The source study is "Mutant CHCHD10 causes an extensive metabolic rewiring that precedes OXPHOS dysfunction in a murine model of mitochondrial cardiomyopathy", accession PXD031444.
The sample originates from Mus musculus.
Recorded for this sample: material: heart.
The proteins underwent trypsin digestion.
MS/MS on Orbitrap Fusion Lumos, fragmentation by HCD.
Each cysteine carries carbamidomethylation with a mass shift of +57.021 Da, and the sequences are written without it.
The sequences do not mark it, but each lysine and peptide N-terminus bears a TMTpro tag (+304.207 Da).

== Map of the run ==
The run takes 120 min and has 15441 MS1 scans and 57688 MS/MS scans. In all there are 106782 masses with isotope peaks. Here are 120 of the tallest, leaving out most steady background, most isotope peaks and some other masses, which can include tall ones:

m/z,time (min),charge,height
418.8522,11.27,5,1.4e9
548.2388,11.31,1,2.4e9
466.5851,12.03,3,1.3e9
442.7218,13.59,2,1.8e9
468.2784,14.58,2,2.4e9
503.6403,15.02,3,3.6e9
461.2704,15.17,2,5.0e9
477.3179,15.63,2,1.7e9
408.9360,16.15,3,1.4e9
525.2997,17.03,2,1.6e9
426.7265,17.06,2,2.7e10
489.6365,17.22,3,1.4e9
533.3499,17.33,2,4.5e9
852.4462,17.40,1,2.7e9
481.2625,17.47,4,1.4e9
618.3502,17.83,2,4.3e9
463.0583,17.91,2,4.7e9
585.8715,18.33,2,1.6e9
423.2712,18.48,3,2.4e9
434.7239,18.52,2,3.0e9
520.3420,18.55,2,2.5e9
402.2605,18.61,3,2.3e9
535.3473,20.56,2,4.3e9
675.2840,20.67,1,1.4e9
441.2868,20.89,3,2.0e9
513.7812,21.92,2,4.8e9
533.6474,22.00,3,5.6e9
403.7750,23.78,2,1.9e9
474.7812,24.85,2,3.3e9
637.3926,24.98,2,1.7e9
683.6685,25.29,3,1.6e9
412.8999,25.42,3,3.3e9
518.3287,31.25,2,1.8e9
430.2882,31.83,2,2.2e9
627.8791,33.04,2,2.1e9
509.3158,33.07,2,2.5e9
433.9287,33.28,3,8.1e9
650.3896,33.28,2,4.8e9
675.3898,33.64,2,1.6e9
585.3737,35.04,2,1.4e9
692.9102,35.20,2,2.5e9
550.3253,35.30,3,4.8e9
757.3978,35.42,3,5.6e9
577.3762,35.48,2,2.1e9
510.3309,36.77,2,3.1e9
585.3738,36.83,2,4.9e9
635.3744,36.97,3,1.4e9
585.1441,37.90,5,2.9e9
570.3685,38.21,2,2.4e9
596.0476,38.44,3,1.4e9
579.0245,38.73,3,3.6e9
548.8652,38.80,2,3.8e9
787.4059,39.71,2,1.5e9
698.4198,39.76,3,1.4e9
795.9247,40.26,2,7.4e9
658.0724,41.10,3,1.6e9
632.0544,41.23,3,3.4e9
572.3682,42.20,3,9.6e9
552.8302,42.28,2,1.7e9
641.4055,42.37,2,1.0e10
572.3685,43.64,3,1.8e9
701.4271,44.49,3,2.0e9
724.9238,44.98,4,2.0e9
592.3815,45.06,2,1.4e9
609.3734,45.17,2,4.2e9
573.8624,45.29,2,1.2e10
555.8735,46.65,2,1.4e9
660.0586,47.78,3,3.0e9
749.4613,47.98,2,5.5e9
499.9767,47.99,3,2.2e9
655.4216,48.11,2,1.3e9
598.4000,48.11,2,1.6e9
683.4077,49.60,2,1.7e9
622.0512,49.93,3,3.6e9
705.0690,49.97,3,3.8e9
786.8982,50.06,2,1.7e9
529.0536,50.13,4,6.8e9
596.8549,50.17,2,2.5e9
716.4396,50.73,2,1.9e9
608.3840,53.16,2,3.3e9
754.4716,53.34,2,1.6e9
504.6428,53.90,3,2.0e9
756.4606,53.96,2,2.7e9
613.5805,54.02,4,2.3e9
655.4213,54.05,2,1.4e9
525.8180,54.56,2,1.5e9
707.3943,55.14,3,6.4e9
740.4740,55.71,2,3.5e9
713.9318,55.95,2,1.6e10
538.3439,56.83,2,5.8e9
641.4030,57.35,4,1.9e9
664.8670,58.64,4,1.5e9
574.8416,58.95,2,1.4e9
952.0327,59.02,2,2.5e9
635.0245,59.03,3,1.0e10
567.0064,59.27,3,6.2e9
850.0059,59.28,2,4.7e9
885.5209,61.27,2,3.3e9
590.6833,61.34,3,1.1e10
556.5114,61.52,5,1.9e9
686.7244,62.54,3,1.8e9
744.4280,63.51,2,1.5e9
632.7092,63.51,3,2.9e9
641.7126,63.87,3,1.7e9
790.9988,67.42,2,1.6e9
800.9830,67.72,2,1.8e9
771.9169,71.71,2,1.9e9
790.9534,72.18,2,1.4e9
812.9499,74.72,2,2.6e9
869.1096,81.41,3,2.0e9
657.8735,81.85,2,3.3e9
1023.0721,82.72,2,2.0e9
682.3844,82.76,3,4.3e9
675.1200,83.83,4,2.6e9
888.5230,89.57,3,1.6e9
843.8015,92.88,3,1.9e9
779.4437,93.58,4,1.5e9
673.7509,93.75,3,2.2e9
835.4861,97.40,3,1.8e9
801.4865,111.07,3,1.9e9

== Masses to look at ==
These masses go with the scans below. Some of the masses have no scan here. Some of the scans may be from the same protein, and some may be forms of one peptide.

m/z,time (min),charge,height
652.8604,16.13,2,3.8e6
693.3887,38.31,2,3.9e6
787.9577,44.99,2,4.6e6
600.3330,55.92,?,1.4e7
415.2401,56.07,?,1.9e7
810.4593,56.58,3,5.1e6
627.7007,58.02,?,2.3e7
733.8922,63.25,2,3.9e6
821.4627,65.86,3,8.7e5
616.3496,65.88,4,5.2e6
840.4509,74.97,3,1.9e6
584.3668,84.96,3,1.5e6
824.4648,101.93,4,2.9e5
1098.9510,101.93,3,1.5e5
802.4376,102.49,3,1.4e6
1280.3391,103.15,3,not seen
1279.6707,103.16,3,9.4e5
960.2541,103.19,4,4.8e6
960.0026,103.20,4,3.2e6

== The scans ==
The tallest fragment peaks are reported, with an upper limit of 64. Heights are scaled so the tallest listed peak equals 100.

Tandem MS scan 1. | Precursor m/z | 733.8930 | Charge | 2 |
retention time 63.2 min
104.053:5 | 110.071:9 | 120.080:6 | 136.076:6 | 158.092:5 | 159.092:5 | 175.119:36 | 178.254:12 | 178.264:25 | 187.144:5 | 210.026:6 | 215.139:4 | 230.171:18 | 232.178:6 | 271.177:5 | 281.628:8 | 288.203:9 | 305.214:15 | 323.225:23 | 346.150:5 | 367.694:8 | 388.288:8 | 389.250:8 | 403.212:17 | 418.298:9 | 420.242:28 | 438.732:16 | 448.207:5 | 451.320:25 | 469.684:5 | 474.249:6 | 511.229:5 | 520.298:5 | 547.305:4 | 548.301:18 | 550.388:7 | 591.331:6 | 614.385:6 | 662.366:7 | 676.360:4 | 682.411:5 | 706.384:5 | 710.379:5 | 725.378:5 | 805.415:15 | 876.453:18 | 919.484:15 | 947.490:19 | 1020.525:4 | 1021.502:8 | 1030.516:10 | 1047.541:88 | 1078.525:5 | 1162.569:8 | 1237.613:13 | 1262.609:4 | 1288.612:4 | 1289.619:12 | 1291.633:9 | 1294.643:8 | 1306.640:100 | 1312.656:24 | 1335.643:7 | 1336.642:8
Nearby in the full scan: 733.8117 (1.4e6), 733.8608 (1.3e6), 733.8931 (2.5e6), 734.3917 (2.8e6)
Best hit: DQWAAAMTLR
Confidence in the match: 99%
Peak assignments: imm(M) = 104.05; y1-NH3 = 158.09; imm(W) = 159.09; y1 = 175.12; int TL-CO = 187.14; int TL = 215.14; y2-NH3 = 271.18; y2 = 288.20; tag ion = 305.21; y3 = 389.25; b1 = 420.24; b2 = 548.30; y5 = 591.33; y6 = 662.37; a3 = 706.38; precursor-NH3(2+) = 725.38; b4 = 805.42; b5 = 876.45; y8 = 919.48; b6 = 947.49; y9-NH3 = 1030.52; y9 = 1047.54; b7 = 1078.53

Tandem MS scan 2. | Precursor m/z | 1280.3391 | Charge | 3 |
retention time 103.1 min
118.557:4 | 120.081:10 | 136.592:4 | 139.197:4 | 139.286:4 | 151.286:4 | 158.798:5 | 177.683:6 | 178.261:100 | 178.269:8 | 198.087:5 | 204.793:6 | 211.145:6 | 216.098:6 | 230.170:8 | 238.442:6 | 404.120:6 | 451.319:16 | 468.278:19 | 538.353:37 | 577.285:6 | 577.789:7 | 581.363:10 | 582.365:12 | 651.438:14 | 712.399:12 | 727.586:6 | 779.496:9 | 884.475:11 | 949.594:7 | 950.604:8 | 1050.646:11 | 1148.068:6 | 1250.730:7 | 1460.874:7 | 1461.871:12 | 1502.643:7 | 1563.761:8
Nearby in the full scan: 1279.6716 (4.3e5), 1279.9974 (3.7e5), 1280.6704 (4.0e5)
Best hit: YLMGNNSSEDSFLTANTVQPLAETGLQLSK picked at isotope +2
Confidence in the match: 85%
Peak assignments: imm(F) = 120.08; y1 = 451.32; b1 = 468.28; y2 = 538.35; b2 = 581.36; b2 13C = 582.37; y3 = 651.44; b3 = 712.40; y4 = 779.50; y6 = 949.59; y6 13C = 950.60; y7 = 1050.65; y9 = 1250.73; y11 = 1460.87; y11 13C = 1461.87

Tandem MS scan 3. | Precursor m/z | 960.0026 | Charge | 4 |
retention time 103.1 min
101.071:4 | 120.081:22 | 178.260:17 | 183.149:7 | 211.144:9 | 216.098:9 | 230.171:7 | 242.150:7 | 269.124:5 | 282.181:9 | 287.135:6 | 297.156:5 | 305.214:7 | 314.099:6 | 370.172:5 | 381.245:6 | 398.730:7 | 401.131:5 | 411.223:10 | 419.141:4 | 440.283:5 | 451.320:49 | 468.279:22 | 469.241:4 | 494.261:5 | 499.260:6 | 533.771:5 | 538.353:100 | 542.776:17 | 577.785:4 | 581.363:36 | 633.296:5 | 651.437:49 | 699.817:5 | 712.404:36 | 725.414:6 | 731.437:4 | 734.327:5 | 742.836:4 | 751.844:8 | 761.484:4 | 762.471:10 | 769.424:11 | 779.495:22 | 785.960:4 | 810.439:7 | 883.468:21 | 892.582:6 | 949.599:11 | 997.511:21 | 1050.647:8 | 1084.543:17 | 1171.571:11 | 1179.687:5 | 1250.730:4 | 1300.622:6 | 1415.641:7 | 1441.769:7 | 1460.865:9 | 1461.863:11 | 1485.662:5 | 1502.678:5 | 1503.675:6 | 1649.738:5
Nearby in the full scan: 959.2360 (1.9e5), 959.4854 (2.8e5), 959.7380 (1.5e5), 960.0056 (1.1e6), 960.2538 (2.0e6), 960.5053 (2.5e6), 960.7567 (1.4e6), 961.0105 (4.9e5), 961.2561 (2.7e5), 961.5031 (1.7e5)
Best hit: YLMGNNSSEDSFLTANTVQPLAETGLQLSK
Confidence in the match: 99%
Peak assignments: imm(Q) = 101.07; imm(F) = 120.08; int PL-CO = 183.15; int PL = 211.14; int NT = 216.10; int LQ = 242.15; int TAN-H2O = 269.12; int PLA = 282.18; int TAN = 287.14; tag ion = 305.21; y4-H2O(2+) = 381.25; int PLAE = 411.22; int SSED = 419.14; a1 = 440.28; y1 = 451.32; b1 = 468.28; y2 = 538.35; b2 = 581.36; y3 = 651.44; b3 = 712.40; y4-H2O = 761.48; y4-NH3 = 762.47; b4 = 769.42; y4 = 779.50; y12-H2O(2+) = 785.96; b5 = 883.47; y5 = 892.58; y6 = 949.60; b6 = 997.51; y7 = 1050.65; b7 = 1084.54; b8 = 1171.57; y8 = 1179.69; y9 = 1250.73; b9 = 1300.62; b10 = 1415.64; y11 = 1460.87; y11 13C = 1461.86; b11-NH3 = 1485.66; b11 = 1502.68; b11 13C = 1503.68; b12 = 1649.74

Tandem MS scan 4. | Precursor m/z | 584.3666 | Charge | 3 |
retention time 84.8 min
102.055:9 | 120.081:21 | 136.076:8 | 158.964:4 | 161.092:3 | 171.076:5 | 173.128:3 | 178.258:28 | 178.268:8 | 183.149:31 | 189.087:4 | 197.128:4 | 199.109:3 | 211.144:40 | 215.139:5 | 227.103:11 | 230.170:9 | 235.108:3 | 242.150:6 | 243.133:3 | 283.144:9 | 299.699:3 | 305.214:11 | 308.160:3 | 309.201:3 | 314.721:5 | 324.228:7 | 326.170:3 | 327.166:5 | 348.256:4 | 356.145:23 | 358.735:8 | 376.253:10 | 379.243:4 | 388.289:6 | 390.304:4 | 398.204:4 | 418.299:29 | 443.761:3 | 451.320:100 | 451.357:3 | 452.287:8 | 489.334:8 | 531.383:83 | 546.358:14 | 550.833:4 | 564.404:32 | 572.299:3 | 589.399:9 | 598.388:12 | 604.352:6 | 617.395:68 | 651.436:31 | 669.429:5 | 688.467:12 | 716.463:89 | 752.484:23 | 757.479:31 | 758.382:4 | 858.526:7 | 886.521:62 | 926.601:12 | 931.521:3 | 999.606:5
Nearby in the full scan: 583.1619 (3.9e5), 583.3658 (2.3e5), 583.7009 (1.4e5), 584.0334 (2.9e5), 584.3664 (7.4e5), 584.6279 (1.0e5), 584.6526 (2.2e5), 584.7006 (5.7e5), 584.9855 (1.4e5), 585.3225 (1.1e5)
Best hit: ILPEEITSLK
Confidence in the match: 99%
Peak assignments: imm(E) = 102.06; int TS-CO = 161.09; int TS-H2O = 171.08; int LP-CO = 183.15; int TS = 189.09; int IT-H2O = 197.13; int PE-CO = 199.11; int LP = 211.14; int IT = 215.14; int PE = 227.10; int EI = 243.13; tag ion = 305.21; int PEE = 356.15; a1 = 390.30; b1 = 418.30; y1 = 451.32; b2 = 531.38; y2 = 564.40; y3 = 651.44; y4 = 752.48; b4 = 757.48; a5 = 858.53; b5 = 886.52; b6 = 999.61

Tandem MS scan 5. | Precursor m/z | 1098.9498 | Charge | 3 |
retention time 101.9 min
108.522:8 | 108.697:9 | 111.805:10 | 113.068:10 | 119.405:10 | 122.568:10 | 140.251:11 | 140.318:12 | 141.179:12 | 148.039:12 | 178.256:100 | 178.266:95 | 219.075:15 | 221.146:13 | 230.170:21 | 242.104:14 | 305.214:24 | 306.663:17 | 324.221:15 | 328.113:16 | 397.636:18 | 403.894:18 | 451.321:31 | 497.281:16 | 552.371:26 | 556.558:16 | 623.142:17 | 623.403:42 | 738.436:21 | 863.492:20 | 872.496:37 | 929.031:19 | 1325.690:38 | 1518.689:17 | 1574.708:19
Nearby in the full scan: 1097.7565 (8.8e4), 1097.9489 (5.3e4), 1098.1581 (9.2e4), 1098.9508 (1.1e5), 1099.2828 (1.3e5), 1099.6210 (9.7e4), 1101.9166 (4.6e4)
Best hit: LLDYSDKQATLIPDDLFDATK
Confidence in the match: 90%
Peak assignments: tag ion = 305.21; int PDD = 328.11; y1 = 451.32; y2 = 552.37; y3 = 623.40; y4 = 738.44; b10-H2O(2+) = 863.49; b10(2+) = 872.50; b11(2+) = 929.03; y9 = 1325.69

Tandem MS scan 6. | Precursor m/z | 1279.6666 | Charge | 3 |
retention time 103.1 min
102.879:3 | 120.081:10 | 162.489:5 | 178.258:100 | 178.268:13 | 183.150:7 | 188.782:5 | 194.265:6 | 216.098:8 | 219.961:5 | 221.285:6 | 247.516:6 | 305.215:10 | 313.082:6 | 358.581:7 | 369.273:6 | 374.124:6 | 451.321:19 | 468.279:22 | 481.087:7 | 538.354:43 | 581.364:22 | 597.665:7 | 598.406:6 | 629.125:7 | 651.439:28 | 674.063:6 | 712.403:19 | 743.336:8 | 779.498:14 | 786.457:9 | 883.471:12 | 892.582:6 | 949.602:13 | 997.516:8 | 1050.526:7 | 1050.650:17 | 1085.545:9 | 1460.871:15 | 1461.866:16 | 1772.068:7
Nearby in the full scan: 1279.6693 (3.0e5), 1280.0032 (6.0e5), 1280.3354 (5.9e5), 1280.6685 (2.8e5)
The same neutral mass as scan 3, at another charge and at about the same time. Shared peaks include scan 3's y1, y2, y3, y4, y5, y6, y7 and y11.
Best hit: YLMGNNSSEDSFLTANTVQPLAETGLQLSK
Confidence in the match: 90%
Peak assignments: imm(F) = 120.08; int NT = 216.10; tag ion = 305.22; y1 = 451.32; b1 = 468.28; y2 = 538.35; b2 = 581.36; y3 = 651.44; b3 = 712.40; y4 = 779.50; y12-NH3(2+) = 786.46; b5 = 883.47; y5 = 892.58; y6 = 949.60; b6 = 997.52; y7 = 1050.65; y11 = 1460.87; y11 13C = 1461.87

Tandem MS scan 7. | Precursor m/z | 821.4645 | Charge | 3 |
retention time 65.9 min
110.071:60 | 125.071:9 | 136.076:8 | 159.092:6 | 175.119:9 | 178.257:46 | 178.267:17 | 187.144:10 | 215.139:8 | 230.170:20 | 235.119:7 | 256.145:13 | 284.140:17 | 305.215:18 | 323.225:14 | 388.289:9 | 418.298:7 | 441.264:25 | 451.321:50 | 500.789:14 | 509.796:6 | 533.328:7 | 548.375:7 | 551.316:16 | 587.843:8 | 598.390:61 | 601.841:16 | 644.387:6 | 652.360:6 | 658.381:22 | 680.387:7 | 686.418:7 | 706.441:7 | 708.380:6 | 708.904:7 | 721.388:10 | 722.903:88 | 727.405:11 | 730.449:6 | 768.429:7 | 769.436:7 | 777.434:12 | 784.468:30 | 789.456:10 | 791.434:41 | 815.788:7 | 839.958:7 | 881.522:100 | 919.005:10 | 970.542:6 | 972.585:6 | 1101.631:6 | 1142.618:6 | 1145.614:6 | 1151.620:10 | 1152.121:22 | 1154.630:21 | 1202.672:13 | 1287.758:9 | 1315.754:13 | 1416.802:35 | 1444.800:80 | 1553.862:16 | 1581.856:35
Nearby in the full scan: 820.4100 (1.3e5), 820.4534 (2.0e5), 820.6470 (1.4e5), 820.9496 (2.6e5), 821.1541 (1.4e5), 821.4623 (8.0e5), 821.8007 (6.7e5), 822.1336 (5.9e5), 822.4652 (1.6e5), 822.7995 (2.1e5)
Best hit: LRPTAEETLEHPWFK
Confidence in the match: 99%
Peak assignments: imm(H) = 110.07; imm(W) = 159.09; int TL-CO = 187.14; int TL = 215.14; int HP = 235.12; int PW-CO = 256.15; int PW = 284.14; tag ion = 305.22; b1 = 418.30; y4(2+) = 441.26; y1 = 451.32; y5(2+) = 509.80; b7(2+) = 551.32; y2 = 598.39; b8(2+) = 601.84; b9(2+) = 658.38; b10(2+) = 722.90; y3 = 784.47; b11(2+) = 791.43; precursor-NH3(3+) = 815.79; b12(2+) = 839.96; y4 = 881.52; b6 = 972.59; b7 = 1101.63; b8 = 1202.67; a9 = 1287.76; b9 = 1315.75; a10 = 1416.80; b10 = 1444.80; a11 = 1553.86; b11 = 1581.86

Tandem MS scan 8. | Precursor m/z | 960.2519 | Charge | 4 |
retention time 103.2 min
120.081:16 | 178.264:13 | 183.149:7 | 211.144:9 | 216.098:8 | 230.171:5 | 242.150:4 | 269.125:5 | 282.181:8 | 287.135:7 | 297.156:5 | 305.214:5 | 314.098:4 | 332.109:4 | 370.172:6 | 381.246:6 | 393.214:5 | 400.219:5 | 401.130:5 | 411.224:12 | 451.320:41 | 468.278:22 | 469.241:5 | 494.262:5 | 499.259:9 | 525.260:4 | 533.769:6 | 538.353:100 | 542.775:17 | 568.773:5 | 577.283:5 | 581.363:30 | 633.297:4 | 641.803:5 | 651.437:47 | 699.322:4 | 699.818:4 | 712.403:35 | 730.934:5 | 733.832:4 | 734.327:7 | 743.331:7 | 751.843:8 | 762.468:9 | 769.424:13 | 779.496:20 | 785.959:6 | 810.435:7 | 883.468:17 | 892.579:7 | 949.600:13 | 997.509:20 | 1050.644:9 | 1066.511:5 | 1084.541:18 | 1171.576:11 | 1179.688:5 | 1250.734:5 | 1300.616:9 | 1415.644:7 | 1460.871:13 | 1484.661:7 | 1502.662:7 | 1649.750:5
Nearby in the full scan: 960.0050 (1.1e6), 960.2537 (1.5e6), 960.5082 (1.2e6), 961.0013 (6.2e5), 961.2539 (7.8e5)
Best hit: YLMGNNSSEDSFLTANTVQPLAETGLQLSK picked at isotope +1
Confidence in the match: 50%
Also possible: YLMGNNSSEDSFLTAN(+0.98)TVQPLAETGLQLSK 35%; YLMGNNSSEDSFLTANTVQ(+0.98)PLAETGLQLSK 10%
Deamidation and a 13C precursor both add about 1 Da.
Peak assignments for the first candidate: imm(F) = 120.08; int PL-CO = 183.15; int PL = 211.14; int NT = 216.10; int LQ = 242.15; int TAN-H2O = 269.13; int PLA = 282.18; int TAN = 287.14; tag ion = 305.21; int SED-H2O = 314.10; int SED = 332.11; y4-H2O(2+) = 381.25; int LTAN = 400.22; int PLAE = 411.22; y1 = 451.32; b1 = 468.28; y2 = 538.35; b2 = 581.36; y3 = 651.44; b3 = 712.40; y11(2+) = 730.93; y4-NH3 = 762.47; b4 = 769.42; y4 = 779.50; y12-H2O(2+) = 785.96; b5 = 883.47; y5 = 892.58; y6 = 949.60; b6 = 997.51; y7 = 1050.64; b7 = 1084.54; b8 = 1171.58; y8 = 1179.69; y9 = 1250.73; b9 = 1300.62; b10 = 1415.64; y11 = 1460.87; b11-H2O = 1484.66; b12 = 1649.75

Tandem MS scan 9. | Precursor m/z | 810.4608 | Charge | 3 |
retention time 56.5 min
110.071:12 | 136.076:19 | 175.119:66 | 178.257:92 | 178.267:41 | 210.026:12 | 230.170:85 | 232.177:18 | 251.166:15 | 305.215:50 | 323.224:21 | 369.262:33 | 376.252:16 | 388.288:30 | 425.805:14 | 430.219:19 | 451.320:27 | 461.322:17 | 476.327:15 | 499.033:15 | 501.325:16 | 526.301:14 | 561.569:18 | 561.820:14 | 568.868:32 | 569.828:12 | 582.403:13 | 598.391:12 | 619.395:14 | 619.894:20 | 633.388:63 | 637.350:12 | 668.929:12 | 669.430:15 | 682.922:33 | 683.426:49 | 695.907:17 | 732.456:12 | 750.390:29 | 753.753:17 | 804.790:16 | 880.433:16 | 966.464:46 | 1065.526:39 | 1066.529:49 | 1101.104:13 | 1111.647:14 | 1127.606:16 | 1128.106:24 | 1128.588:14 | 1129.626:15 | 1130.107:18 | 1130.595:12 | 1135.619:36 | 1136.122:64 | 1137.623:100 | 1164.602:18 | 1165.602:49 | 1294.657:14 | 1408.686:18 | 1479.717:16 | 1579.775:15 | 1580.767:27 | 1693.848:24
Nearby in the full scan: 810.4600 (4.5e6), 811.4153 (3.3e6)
Best hit: KITANEVVSENANYLR
Confidence in the match: 99%
Peak assignments: imm(Y) = 136.08; y1 = 175.12; tag ion = 305.22; b1(2+) = 369.26; b2(2+) = 425.81; b3(2+) = 476.33; b5(2+) = 568.87; b6(2+) = 633.39; b7(2+) = 682.92; b7(2+) 13C = 683.43; b8(2+) = 732.46; y6 = 750.39; precursor-NH3(3+) = 804.79; y8 = 966.46; y9 = 1065.53; y9 13C = 1066.53; y10 = 1164.60; y14 = 1579.78; y14 13C = 1580.77

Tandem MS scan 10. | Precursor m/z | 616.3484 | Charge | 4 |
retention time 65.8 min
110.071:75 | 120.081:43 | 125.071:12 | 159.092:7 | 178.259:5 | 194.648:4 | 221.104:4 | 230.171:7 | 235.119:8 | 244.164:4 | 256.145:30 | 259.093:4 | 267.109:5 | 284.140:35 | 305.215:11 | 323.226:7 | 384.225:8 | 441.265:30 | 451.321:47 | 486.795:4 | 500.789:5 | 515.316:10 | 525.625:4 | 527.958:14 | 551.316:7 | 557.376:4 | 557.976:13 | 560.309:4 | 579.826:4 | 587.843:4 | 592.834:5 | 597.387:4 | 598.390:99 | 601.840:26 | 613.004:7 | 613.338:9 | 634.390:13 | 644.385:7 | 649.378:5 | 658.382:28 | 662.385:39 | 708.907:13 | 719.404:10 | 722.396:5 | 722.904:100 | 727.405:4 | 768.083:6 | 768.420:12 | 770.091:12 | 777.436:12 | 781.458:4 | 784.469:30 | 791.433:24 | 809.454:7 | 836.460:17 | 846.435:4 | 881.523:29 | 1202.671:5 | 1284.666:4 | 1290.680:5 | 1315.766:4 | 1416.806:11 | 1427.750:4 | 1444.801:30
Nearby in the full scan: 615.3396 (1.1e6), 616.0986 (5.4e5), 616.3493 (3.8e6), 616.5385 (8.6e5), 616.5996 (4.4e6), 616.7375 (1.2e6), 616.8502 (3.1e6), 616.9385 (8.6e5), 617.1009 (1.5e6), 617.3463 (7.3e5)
Same neutral mass as scan 7, in a different charge state and at about the same time. Shared peaks include that scan's b10, b10(2+), b11(2+), y1, y2, y3, y4 and y4(2+).
Best hit: LRPTAEETLEHPWFK
Confidence in the match: 99%
Peak assignments: imm(H) = 110.07; imm(F) = 120.08; imm(W) = 159.09; int HP = 235.12; int PW-CO = 256.15; int EE = 259.09; int EH = 267.11; int PW = 284.14; tag ion = 305.22; y3-NH3(2+) = 384.23; y4(2+) = 441.27; y1 = 451.32; b6(2+) = 486.80; b11(3+) = 527.96; b7(2+) = 551.32; b2-NH3 = 557.38; b12(3+) = 560.31; b8-H2O(2+) = 592.83; y2 = 598.39; b8(2+) = 601.84; b9-H2O(2+) = 649.38; b9(2+) = 658.38; b10(2+) = 722.90; y3 = 784.47; b11(2+) = 791.43; y4 = 881.52; b8 = 1202.67; b9 = 1315.77; a10 = 1416.81; b10 = 1444.80

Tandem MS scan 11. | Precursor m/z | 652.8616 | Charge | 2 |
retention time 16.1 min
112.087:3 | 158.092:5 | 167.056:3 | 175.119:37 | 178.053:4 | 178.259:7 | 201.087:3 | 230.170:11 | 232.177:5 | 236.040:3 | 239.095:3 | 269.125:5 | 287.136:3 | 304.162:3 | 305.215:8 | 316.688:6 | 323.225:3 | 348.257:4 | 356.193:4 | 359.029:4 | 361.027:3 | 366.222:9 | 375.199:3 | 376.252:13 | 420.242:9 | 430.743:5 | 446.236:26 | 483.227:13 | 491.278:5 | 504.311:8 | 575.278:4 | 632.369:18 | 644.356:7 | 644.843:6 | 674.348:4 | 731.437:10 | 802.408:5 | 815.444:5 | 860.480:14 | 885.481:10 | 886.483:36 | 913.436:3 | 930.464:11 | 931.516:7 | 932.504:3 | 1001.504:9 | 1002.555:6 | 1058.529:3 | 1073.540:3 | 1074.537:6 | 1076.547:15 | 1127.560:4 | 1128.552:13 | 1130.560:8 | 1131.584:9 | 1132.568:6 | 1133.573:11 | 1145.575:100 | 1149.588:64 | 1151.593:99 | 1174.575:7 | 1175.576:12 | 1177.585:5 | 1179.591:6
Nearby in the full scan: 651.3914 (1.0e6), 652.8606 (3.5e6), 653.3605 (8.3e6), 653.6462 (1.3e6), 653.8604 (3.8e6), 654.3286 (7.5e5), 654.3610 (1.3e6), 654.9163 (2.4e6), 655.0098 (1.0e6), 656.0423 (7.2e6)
Best hit: DAPVTSGPTR
Confidence in the match: 90%
Peak assignments: imm(R-NH3) = 112.09; y1-NH3 = 158.09; y1 = 175.12; tag ion = 305.22; y3-NH3 = 356.19; b1 = 420.24; b2 = 491.28; y9 = 885.48; b7 = 932.50
Apparently also in the isolation window: AQQVEAAER, 2+, precursor 653.36. Ions: y2 = 304.16; y3 = 375.20; y4 = 446.24; b2 = 504.31; y5 = 575.28; b3 = 632.37; y6 = 674.35; b4 = 731.44; y7 = 802.41; b5 = 860.48; y8 = 930.46; b6 = 931.52; b7 = 1002.56

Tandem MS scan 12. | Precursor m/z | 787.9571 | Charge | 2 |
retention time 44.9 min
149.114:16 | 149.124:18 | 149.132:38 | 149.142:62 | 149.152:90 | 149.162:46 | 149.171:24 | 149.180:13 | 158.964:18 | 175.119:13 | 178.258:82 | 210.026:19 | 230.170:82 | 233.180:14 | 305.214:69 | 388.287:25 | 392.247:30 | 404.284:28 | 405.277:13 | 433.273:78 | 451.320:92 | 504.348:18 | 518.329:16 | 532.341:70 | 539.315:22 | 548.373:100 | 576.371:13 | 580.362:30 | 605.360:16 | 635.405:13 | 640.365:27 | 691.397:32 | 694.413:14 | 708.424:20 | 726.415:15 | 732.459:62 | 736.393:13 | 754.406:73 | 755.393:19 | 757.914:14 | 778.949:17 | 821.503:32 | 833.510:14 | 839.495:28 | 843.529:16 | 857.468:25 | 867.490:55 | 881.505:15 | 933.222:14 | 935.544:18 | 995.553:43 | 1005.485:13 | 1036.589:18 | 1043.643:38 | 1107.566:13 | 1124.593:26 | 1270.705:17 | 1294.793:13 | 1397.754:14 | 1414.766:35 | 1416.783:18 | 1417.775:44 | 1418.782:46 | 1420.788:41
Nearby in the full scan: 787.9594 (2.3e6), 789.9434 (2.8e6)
Best hit: SFTNIQEK
Confidence in the match: 99%
Peak assignments: tag ion = 305.21; b1 = 392.25; y1 = 451.32; b2 = 539.32; y2 = 580.36; b3 = 640.37; y3-NH3 = 691.40; y3 = 708.42; a4 = 726.42; b4-H2O = 736.39; b4 = 754.41; precursor-H2O(2+) = 778.95; y4 = 821.50; a5 = 839.50; b5 = 867.49; y5 = 935.54; b6 = 995.55; y6 = 1036.59; b7-NH3 = 1107.57; b7 = 1124.59

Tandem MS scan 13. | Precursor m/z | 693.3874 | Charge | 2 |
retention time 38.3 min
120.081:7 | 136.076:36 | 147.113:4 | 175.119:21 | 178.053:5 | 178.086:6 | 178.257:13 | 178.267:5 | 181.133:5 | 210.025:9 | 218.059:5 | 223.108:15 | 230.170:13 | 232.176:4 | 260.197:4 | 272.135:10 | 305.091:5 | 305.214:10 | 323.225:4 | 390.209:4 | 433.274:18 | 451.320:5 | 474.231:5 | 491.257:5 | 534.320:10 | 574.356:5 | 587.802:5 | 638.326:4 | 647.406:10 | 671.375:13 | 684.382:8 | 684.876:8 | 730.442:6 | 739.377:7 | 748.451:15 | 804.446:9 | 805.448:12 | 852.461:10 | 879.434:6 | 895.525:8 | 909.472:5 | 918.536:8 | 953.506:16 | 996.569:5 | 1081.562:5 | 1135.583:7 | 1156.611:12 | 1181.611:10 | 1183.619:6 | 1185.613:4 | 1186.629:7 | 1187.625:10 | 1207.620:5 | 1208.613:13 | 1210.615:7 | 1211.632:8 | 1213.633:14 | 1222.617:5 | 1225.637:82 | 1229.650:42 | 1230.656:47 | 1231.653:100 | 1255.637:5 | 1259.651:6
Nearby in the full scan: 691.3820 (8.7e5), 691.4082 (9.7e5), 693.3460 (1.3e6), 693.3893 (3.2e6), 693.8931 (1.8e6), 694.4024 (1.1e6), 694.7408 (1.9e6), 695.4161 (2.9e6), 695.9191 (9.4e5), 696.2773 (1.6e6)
Best hit: QTLTFTTNR
Confidence in the match: 99%
Peak assignments: imm(F) = 120.08; y1 = 175.12; y2-NH3 = 272.14; tag ion = 305.21; y3 = 390.21; b1 = 433.27; y4-NH3 = 474.23; y4 = 491.26; b2 = 534.32; y5 = 638.33; b3 = 647.41; precursor-H2O(2+) = 684.38; precursor-NH3(2+) = 684.88; b4-H2O = 730.44; y6 = 739.38; b4 = 748.45; y7 = 852.46; b5 = 895.53; y8 = 953.51; b6 = 996.57

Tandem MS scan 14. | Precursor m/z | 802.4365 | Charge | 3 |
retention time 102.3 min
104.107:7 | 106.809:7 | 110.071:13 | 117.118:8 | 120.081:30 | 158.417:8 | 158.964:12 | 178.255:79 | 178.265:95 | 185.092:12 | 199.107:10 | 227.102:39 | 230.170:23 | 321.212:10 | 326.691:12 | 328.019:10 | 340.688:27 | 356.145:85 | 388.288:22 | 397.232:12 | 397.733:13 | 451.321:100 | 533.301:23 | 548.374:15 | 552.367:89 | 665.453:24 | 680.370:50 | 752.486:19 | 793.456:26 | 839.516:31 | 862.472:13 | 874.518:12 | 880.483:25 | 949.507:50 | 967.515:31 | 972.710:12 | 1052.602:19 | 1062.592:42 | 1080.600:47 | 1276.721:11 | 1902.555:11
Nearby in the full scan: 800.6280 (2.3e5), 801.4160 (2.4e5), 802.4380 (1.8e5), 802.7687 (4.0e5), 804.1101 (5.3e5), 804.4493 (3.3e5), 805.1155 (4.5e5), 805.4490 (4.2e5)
Best hit: NNFLSSLPEEMSSLTK
Confidence in the match: 99%
Peak assignments: imm(F) = 120.08; int PE-CO = 199.11; int PE = 227.10; int PEE = 356.15; y1 = 451.32; b2 = 533.30; y2 = 552.37; y3 = 665.45; b3 = 680.37; y4 = 752.49; b4 = 793.46; y5 = 839.52; b5-H2O = 862.47; b5 = 880.48; b6-H2O = 949.51; b6 = 967.52; a7 = 1052.60; b7-H2O = 1062.59; b7 = 1080.60

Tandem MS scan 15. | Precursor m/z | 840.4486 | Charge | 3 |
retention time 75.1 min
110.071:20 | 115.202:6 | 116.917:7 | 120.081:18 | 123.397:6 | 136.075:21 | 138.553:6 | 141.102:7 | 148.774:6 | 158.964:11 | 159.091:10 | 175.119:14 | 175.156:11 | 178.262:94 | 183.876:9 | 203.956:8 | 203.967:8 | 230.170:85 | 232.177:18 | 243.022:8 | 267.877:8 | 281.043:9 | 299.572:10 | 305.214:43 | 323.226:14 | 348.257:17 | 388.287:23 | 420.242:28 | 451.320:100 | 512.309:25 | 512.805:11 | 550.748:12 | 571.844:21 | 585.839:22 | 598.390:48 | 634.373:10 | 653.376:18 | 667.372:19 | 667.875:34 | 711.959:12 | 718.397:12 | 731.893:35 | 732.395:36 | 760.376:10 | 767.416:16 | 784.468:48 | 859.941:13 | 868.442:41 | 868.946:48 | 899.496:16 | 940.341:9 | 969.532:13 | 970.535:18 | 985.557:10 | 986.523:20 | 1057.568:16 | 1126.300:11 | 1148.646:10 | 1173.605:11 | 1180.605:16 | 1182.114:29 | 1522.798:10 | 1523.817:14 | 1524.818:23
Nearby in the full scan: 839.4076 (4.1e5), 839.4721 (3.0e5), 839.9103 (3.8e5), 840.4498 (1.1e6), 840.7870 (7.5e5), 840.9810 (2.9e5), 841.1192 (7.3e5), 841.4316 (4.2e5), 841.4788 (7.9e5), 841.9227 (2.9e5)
Best hit: DKGNFYEASDWFK
Confidence in the match: 99%
Peak assignments: imm(F) = 120.08; imm(Y) = 136.08; imm(W) = 159.09; tag ion = 305.21; b1 = 420.24; y1 = 451.32; b4(2+) = 512.31; b5(2+) = 585.84; y2 = 598.39; b6(2+) = 667.37; b7(2+) = 731.89; b7(2+) 13C = 732.40; b8(2+) = 767.42; y3 = 784.47; b10-NH3(2+) = 859.94; b10(2+) = 868.44; b10(2+) 13C = 868.95; y4 = 899.50; y5 = 986.52; y6 = 1057.57

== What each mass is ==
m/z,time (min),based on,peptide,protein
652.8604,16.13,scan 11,DAPVTSGPTR,Speg
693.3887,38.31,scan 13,QTLTFTTNR,Speg
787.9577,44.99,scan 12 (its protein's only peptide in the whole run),SFTNIQEK,Dmac2 (rests on one peptide)
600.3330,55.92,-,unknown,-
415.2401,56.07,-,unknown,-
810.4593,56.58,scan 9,KITANEVVSENANYLR,Ppip5k2
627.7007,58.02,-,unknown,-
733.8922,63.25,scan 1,DQWAAAMTLR,Ube2k
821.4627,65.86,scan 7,LRPTAEETLEHPWFK,Speg
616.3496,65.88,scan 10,LRPTAEETLEHPWFK,Speg
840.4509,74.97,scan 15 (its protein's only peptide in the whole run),DKGNFYEASDWFK,Ctr9 (rests on one peptide)
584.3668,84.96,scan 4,ILPEEITSLK,Lrrc40
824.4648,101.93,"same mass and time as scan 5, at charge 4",LLDYSDKQATLIPDDLFDATK,Lrrc40
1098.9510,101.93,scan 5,LLDYSDKQATLIPDDLFDATK,Lrrc40
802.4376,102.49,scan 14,NNFLSSLPEEMSSLTK,Lrrc40
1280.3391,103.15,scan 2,YLMGNNSSEDSFLTANTVQPLAETGLQLSK picked at isotope +2,Acad11
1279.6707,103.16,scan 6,YLMGNNSSEDSFLTANTVQPLAETGLQLSK,Acad11
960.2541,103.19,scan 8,YLMGNNSSEDSFLTANTVQPLAETGLQLSK picked at isotope +1 (uncertain),Acad11
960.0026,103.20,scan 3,YLMGNNSSEDSFLTANTVQPLAETGLQLSK,Acad11

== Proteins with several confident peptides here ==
- Scans 4, 5 and 14: 3 peptides of Leucine-rich repeat-containing protein 40 (Lrrc40, Q9CRC8). These scans cover residues 142-151, 403-423 and 481-496 of its 602 residues.
- Scans 7, 10, 11 and 13: 3 peptides of Striated muscle-specific serine/threonine-protein kinase (Speg, Q62407). These scans cover residues 1846-1860, 2787-2796 and 3224-3232 of its 3262 residues.